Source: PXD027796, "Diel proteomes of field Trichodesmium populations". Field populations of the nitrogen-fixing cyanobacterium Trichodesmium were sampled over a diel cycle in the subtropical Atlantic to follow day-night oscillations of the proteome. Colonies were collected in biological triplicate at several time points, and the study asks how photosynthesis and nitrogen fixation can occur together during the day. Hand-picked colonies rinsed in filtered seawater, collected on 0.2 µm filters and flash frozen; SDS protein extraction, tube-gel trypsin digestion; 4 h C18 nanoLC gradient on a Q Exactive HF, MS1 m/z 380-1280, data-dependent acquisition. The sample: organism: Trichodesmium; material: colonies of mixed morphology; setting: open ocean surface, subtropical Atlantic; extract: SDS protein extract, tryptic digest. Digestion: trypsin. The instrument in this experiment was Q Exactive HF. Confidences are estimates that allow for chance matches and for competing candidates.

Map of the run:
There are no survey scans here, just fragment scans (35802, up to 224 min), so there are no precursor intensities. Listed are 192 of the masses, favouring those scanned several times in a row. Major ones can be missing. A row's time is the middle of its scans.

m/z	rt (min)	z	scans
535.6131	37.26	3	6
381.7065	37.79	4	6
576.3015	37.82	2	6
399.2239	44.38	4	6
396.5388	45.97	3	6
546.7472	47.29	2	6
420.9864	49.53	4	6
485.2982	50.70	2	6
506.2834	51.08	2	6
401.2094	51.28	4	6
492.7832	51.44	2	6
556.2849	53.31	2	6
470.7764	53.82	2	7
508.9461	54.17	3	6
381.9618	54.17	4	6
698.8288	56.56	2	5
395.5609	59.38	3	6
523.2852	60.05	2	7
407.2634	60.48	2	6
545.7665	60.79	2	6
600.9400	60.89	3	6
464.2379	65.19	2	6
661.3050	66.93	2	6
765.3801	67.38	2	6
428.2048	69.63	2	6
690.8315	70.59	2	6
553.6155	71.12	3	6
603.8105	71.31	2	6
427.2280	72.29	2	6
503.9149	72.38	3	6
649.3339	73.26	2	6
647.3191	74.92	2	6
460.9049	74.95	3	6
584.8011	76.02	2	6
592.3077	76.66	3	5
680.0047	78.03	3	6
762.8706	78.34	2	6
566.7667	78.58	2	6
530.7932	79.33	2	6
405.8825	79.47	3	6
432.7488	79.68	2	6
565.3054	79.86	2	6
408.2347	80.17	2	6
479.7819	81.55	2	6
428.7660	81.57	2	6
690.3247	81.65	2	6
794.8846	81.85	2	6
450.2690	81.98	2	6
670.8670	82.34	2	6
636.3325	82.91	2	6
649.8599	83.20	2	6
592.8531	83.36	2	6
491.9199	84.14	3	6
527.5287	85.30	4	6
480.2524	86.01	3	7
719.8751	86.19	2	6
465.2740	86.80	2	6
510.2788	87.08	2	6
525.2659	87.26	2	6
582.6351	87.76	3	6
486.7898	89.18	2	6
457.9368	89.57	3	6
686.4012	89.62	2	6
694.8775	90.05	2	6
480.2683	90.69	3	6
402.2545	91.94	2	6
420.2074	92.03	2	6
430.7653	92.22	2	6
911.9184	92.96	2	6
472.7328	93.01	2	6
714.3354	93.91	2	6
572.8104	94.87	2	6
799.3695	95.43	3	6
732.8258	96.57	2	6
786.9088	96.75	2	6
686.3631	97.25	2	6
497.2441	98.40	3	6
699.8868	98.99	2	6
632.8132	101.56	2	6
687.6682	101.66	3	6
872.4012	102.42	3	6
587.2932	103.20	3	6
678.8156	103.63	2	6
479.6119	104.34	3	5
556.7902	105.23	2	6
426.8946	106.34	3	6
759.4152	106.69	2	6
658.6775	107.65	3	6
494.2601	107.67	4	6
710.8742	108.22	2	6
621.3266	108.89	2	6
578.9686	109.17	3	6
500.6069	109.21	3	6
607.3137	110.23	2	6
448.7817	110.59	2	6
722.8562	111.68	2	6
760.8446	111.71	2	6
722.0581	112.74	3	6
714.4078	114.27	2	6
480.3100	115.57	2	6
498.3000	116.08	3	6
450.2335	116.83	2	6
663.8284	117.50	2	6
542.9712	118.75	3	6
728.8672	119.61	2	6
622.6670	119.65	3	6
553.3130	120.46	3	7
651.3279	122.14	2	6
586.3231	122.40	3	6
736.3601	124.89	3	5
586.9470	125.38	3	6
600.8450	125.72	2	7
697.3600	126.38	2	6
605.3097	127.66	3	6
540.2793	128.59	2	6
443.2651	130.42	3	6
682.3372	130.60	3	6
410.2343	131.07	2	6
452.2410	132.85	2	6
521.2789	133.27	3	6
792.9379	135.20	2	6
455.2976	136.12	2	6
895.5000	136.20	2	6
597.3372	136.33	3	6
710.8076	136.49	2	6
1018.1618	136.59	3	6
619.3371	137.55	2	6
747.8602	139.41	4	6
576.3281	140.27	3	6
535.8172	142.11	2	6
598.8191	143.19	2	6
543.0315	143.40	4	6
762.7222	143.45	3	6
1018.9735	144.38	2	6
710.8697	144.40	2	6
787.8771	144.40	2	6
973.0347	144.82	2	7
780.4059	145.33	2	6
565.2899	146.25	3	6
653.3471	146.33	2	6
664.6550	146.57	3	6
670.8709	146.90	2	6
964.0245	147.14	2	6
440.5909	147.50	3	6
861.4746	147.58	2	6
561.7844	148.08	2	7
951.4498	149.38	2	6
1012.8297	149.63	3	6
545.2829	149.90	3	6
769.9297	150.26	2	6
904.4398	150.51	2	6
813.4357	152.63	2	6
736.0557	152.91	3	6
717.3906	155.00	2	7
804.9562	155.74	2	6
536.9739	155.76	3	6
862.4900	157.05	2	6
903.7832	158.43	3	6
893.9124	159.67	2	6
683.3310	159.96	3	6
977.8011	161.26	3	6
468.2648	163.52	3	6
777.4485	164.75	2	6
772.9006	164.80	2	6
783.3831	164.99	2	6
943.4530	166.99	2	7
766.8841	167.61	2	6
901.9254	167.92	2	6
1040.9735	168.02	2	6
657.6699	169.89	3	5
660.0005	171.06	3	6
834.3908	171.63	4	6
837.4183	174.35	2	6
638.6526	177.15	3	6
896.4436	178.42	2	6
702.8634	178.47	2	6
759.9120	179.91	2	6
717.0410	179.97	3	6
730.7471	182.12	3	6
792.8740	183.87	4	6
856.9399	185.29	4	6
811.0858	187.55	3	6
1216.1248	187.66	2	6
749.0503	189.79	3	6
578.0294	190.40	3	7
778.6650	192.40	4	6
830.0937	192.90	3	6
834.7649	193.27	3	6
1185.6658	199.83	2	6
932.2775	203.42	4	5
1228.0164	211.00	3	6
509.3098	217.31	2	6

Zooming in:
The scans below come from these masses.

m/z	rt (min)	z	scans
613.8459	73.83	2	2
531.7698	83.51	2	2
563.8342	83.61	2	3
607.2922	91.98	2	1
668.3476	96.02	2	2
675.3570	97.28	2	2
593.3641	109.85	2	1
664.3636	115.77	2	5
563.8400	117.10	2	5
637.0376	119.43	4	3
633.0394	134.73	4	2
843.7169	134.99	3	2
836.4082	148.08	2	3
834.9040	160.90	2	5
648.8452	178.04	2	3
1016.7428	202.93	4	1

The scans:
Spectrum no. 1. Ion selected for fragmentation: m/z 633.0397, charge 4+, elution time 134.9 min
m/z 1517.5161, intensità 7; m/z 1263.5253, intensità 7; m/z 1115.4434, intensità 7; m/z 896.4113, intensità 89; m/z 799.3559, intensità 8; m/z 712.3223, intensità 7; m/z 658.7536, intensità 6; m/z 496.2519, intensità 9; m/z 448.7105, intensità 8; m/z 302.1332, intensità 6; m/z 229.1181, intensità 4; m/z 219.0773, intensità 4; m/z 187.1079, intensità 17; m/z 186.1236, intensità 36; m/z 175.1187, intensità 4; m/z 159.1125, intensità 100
Interpreted peaks:
  159.11 a2
  175.12 y1
  186.12 internal-GK
  187.11 b2
  302.13 b3
  448.71 y8++
  496.25 y4
  712.32 y6
  799.36 y7
  896.41 y8
Putative IDs:
  SVDMDFRYDTAFGKPSTDAYSR (prob. 90%)

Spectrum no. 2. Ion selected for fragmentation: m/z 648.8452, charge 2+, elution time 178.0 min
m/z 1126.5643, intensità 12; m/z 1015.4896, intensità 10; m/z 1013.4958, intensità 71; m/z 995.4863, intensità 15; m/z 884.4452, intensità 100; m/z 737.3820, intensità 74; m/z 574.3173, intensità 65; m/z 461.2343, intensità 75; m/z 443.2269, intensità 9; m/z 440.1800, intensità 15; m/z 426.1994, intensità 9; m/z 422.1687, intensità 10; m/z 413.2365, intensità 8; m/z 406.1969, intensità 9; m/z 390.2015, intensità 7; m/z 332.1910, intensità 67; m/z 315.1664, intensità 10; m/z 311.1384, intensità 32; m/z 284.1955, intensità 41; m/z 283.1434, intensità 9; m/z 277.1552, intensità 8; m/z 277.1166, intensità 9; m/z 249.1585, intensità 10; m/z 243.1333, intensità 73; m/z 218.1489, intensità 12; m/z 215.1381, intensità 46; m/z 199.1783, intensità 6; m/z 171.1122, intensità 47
Interpreted peaks:
  171.11 b2
  215.14 internal-IQ[Deamidated]-CO
  218.15 y2
  243.13 internal-IQ[Deamidated]
  249.16 internal-YL-CO
  277.12 internal-Q[Deamidated]F
  277.16 internal-YL
  283.14 internal-FY-CO
  284.20 b3
  311.14 internal-FY
  315.17 y3-NH3
  332.19 y3
  390.20 internal-IQ[Deamidated]F
  406.20 internal-YLE
  413.24 b4
  440.18 internal-Q[Deamidated]FY
  443.23 y4-H2O
  461.23 y4
  574.32 y5
  737.38 y6
  884.45 y7
  995.49 y8-H2O
  1013.50 y8
  1126.56 y9
Putative IDs:
  GLIQ[Deamidated]FYLENAK (prob. 99%)

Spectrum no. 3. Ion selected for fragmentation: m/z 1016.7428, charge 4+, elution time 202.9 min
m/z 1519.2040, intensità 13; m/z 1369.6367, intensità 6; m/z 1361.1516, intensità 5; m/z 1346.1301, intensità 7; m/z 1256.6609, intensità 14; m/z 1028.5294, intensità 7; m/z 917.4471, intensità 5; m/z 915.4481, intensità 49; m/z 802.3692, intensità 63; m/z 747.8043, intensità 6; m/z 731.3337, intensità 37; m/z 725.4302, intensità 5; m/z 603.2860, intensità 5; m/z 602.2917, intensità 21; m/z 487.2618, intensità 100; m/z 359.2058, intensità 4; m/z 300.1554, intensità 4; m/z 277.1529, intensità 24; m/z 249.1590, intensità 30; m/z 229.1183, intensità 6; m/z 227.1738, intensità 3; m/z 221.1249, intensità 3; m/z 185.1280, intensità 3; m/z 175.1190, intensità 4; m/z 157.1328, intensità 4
Interpreted peaks:
  157.13 internal-AI-CO
  175.12 y1
  185.13 internal-AI
  227.17 internal-II
  229.12 internal-ID
  249.16 a2
  277.15 b2
  300.16 internal-IDA
  487.26 y4
  602.29 y5
  731.33 y6
  802.37 y7
  915.45 y8
  1028.53 y9
Putative IDs:
  YLFTSESVTEGHPDKIC[Carbamidomethyl]DQISDTIIDAILAQ[Deamidated]DPQSR (prob. 60%)

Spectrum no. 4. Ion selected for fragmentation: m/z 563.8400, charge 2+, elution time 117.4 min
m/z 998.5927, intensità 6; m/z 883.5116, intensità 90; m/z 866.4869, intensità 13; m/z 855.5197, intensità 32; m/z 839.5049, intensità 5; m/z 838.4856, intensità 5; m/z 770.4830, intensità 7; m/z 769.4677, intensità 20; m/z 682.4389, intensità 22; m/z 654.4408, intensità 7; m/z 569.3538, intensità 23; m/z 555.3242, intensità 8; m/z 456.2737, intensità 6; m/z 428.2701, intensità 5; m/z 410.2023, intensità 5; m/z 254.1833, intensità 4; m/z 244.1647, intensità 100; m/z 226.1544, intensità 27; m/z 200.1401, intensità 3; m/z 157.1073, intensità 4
Interpreted peaks:
  226.15 y2-H2O
  244.16 y2
  456.27 b3
  555.32 parent-NH3++
  569.35 b4
  654.44 a5
  682.44 b5
  769.47 b6
  855.52 a7
  866.49 b7-NH3
  883.51 b7
Putative IDs:
  RWLLISNPK (prob. 99%)

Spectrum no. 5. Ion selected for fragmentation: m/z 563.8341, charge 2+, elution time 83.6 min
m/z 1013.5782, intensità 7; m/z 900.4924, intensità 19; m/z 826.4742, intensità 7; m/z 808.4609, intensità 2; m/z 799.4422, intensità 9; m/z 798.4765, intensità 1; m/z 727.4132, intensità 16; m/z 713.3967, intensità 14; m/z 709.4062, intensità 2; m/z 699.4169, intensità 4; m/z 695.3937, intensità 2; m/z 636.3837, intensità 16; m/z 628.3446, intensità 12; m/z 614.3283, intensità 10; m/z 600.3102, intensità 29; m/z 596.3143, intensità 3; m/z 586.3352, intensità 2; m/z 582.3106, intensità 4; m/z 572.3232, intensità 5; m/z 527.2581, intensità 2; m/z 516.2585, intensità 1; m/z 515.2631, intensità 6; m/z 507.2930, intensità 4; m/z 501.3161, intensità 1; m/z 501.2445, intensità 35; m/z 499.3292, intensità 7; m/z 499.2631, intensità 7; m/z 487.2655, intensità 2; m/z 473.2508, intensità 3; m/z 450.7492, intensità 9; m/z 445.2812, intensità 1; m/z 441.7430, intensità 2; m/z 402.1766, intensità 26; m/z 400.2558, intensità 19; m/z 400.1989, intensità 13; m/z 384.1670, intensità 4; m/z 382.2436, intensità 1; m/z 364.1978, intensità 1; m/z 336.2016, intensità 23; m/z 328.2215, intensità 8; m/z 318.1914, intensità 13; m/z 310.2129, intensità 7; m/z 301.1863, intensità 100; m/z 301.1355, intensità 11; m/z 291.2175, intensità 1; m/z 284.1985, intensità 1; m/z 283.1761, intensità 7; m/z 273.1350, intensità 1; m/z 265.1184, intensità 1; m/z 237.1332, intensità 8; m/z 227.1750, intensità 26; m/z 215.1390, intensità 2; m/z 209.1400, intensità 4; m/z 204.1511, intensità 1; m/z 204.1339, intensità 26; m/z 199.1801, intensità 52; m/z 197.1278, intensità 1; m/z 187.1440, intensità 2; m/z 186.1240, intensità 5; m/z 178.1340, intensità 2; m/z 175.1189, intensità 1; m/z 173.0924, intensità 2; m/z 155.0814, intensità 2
Interpreted peaks:
  155.08 internal-PG
  186.12 y2-H2O
  187.14 internal-LT-CO
  197.13 internal-VP
  199.18 a2
  204.13 y2
  209.14 internal-HV-CO
  215.14 internal-LT
  227.18 b2
  237.13 internal-HV
  265.12 internal-TY
  283.18 y3-H2O
  301.19 y3
  310.21 b3-H2O
  328.22 b3
  336.20 internal-HVV
  382.24 y4-H2O
  384.17 internal-TYH-H2O
  400.20 internal-YHV
  400.26 y4
  402.18 internal-TYH
  441.74 y8-H2O++
  450.75 y8++
  499.26 internal-YHVV
  499.33 y5
  501.24 internal-TYHV
  507.29 y9++
  515.26 internal-LTYH
  628.34 b5
  636.38 y6
  699.42 a6
  709.41 b6-H2O
  727.41 b6
  799.44 y7
  808.46 b7-H2O
  826.47 b7
  900.49 y8
  1013.58 y9
Putative IDs:
  ILTYHVVPGK (prob. 99%)

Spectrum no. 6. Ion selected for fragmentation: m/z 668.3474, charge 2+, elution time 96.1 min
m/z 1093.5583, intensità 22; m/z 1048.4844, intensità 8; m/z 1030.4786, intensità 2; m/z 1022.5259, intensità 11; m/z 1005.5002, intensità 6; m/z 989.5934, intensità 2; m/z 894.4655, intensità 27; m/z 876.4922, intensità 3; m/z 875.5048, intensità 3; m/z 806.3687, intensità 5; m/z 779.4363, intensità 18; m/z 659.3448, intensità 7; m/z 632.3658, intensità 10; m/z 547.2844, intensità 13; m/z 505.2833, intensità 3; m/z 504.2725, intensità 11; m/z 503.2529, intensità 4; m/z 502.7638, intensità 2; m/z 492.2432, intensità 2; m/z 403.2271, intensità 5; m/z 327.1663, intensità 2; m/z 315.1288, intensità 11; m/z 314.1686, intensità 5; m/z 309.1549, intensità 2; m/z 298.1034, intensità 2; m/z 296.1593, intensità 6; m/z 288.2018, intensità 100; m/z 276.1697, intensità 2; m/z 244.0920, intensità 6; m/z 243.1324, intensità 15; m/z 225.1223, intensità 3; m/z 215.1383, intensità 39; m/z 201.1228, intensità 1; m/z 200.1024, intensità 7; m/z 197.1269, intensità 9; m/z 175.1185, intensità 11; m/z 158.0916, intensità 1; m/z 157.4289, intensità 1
Interpreted peaks:
  158.09 y1-NH3
  175.12 y1
  200.10 internal-AQ
  215.14 a2
  225.12 b2-H2O
  243.13 b2
  244.09 internal-QD
  276.17 internal-FK
  288.20 y2
  296.16 b3-H2O
  314.17 b3
  315.13 internal-AQD
  403.23 y3
  492.24 internal-DFKT
  502.76 y8-H2O++
  503.25 y8-NH3++
  504.27 y4
  547.28 y9++
  632.37 y5
  659.34 parent-H2O++
  779.44 y6
  894.47 y7
  1005.50 y8-NH3
  1022.53 y8
  1030.48 b9-H2O
  1048.48 b9
  1093.56 y9
Putative IDs:
  EIAQDFKTDLR (prob. 99%)

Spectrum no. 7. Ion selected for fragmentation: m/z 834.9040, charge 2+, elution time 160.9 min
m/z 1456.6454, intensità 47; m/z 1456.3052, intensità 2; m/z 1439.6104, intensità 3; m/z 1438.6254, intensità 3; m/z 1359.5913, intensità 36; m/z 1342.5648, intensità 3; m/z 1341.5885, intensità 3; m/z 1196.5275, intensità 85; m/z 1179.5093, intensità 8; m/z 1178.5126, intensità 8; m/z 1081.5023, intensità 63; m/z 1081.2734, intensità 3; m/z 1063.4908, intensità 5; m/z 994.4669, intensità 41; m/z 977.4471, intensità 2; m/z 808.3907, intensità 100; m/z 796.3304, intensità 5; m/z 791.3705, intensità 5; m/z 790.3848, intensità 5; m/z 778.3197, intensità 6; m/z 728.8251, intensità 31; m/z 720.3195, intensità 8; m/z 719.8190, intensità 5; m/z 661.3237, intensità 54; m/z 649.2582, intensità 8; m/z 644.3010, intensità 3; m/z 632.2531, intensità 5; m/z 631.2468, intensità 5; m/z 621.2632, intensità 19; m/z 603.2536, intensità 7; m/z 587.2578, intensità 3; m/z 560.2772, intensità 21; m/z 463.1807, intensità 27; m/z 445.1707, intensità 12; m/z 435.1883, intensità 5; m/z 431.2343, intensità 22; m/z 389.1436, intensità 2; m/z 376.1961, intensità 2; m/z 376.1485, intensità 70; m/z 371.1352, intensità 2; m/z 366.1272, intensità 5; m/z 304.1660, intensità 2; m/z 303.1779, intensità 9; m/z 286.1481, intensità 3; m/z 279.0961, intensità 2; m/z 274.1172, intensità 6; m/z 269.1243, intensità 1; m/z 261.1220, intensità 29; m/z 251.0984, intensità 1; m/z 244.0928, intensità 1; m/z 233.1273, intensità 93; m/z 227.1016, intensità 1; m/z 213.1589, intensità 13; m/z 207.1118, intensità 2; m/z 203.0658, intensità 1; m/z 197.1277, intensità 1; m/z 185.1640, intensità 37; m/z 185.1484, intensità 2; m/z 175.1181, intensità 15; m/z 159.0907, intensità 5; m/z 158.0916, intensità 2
Interpreted peaks: no assignments
Putative IDs: unassigned

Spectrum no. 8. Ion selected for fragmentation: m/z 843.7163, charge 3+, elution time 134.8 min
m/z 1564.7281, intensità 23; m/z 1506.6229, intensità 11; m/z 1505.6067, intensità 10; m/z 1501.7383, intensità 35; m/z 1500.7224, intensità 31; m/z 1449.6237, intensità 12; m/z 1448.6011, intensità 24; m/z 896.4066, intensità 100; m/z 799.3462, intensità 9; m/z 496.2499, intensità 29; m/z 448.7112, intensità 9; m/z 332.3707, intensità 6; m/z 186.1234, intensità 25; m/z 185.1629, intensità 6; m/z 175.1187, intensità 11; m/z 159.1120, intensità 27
Same neutral mass as scan 1, at another charge and at about the same time. Shared peaks include that scan's y1, y4, y7, y8 and y8++.
Interpreted peaks:
  159.11 a2
  175.12 y1
  186.12 internal-GK
  448.71 y8++
  496.25 y4
  799.35 y7
  896.41 y8
  1448.60 b12
  1505.61 b13
  1506.62 b13 13C
Putative IDs:
  SVDMDFRYDTAFGKPSTDAYSR (prob. 90%)

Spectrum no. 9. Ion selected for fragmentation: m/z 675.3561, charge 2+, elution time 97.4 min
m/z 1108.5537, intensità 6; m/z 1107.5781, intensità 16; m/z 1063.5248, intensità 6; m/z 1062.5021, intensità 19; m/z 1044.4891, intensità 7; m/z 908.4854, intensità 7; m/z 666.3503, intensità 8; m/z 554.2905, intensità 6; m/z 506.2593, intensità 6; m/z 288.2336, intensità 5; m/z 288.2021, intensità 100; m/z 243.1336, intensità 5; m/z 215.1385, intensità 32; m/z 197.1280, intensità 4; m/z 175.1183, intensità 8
Interpreted peaks: no assignments
Putative IDs: not identified

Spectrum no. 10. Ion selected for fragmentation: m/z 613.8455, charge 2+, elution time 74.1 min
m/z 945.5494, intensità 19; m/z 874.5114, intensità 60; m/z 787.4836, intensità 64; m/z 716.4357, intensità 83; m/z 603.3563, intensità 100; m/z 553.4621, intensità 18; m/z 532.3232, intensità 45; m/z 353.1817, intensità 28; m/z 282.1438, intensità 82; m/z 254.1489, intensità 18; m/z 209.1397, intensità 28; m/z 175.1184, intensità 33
Interpreted peaks:
  175.12 y1
  254.15 a3
  282.14 b3
  353.18 b4
  532.32 y4
  603.36 y5
  716.44 y6
  787.48 y7
  874.51 y8
  945.55 y9
Putative IDs:
  [Gln->pyro-Glu]-QAVASAIATQKR (prob. 99%)

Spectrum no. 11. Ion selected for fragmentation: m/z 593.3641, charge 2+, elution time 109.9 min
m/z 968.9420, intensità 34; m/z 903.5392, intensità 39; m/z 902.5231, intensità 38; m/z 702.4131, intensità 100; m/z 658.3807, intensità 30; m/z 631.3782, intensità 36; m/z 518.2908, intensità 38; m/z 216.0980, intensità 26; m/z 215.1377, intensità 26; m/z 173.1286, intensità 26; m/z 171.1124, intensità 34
Interpreted peaks:
  171.11 b2
  215.14 internal-LT
  518.29 y4
  631.38 y5
  702.41 y6
  902.52 y8
Putative IDs:
  GLLTVALENKK (prob. 98%)

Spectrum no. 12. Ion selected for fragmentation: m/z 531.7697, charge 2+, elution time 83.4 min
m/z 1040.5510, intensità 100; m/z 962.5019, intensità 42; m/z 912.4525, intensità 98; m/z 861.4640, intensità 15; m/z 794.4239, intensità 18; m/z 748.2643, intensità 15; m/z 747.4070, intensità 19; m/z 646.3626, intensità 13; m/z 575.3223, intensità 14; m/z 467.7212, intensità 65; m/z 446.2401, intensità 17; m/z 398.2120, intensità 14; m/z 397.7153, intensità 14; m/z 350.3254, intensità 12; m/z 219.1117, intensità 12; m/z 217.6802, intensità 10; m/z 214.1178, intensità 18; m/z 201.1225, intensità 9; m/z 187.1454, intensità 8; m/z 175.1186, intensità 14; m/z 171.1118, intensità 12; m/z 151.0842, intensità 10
Interpreted peaks: no assignments
Putative IDs: no peptide assigned

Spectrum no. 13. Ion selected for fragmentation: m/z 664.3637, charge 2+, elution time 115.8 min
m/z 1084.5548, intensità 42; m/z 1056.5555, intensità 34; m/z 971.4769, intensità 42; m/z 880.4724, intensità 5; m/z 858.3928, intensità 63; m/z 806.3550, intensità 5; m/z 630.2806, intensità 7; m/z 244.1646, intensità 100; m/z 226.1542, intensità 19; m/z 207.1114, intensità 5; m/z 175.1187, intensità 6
Interpreted peaks:
  226.15 y2-H2O
  244.16 y2
  630.28 b6
  858.39 b8
  971.48 b9
  1084.55 b10
Putative IDs:
  REESGALDLLPK (prob. 90%)

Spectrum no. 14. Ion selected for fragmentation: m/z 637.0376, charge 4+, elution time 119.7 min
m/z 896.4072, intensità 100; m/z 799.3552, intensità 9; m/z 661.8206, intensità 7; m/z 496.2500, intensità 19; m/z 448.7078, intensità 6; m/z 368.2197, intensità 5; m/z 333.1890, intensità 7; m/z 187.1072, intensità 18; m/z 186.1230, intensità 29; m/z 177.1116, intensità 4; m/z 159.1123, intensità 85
Compared with scan 1, this peptide measures about 15.99 Da heavier. Shared peaks include that scan's b2, y4, y7, y8 and y8++.
Interpreted peaks:
  159.11 a2
  186.12 internal-GK
  187.11 b2
  333.19 internal-FGK
  448.71 y8++
  496.25 y4
  799.36 y7
  896.41 y8
Putative IDs:
  SVDM[Oxidation]DFRYDTAFGKPSTDAYSR (prob. 60%)

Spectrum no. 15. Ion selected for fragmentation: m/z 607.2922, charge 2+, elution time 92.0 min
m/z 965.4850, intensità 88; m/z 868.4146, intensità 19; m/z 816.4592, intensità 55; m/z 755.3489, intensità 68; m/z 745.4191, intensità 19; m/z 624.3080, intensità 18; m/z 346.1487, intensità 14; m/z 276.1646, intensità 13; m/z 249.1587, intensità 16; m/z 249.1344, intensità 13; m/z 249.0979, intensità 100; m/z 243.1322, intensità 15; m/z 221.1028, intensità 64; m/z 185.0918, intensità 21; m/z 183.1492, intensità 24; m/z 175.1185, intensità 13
Interpreted peaks:
  175.12 y1
  221.10 a2
  249.10 b2
  346.15 b3
  624.31 y5
  755.35 y6
  965.49 y8
Putative IDs:
  [Gln->pyro-Glu]-QHPIMFQSSR (prob. 90%)

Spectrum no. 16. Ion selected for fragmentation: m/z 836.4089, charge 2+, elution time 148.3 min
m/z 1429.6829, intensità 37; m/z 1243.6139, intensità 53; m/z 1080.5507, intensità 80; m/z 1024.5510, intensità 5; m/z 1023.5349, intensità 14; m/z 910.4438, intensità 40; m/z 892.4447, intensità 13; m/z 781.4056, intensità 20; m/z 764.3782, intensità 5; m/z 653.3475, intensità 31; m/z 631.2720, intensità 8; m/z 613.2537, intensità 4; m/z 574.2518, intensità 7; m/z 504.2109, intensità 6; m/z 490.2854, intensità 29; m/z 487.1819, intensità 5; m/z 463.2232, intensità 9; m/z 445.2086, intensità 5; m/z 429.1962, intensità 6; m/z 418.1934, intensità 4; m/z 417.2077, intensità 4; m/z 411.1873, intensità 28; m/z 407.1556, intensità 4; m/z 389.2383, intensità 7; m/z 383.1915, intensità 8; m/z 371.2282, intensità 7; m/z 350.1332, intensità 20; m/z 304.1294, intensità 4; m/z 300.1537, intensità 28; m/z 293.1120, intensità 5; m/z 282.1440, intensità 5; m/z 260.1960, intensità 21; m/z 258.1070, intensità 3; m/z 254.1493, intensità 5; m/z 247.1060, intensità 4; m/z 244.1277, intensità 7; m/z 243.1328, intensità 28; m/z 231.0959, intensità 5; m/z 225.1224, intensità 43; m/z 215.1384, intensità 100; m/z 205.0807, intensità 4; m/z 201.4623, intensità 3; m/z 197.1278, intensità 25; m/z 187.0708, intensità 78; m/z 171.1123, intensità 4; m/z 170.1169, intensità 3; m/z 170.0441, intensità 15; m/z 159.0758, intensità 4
Interpreted peaks:
  159.08 internal-GE-CO
  171.11 internal-LG
  187.07 internal-GE
  215.14 a2
  225.12 b2-H2O
  231.10 internal-TE
  243.13 b2
  258.11 internal-Q[Deamidated]Q
  260.20 y2
  282.14 b3-H2O
  293.11 internal-EY
  300.15 b3
  350.13 internal-GEY
  371.23 y3-H2O
  389.24 y3
  407.16 internal-GEYG
  411.19 b4-H2O
  429.20 b4
  490.29 y4
  574.25 b5-H2O
  631.27 b6-H2O
  653.35 y5
  764.38 y6-NH3
  781.41 y6
  892.44 y7-H2O
  910.44 y7
  1023.53 y8
  1080.55 y9
  1243.61 y10
  1429.68 y12
Putative IDs:
  ELGEYGLQ[Deamidated]QYTEIK (prob. 99%)

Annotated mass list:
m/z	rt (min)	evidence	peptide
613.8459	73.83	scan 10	[Gln->pyro-Glu]-QAVASAIATQKR
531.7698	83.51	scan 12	no label
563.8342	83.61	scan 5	ILTYHVVPGK
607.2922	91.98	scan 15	[Gln->pyro-Glu]-QHPIMFQSSR
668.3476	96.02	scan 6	EIAQDFKTDLR
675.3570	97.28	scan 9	no label
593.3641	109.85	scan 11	GLLTVALENKK
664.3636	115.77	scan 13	REESGALDLLPK
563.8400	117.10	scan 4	RWLLISNPK
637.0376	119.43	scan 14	SVDM[Oxidation]DFRYDTAFGKPSTDAYSR (uncertain)
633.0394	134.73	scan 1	SVDMDFRYDTAFGKPSTDAYSR
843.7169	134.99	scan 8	SVDMDFRYDTAFGKPSTDAYSR
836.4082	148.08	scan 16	ELGEYGLQ[Deamidated]QYTEIK
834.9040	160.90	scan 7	no label
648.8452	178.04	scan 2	GLIQ[Deamidated]FYLENAK
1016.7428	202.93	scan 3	YLFTSESVTEGHPDKIC[Carbamidomethyl]DQISDTIIDAILAQ[Deamidated]DPQSR (uncertain)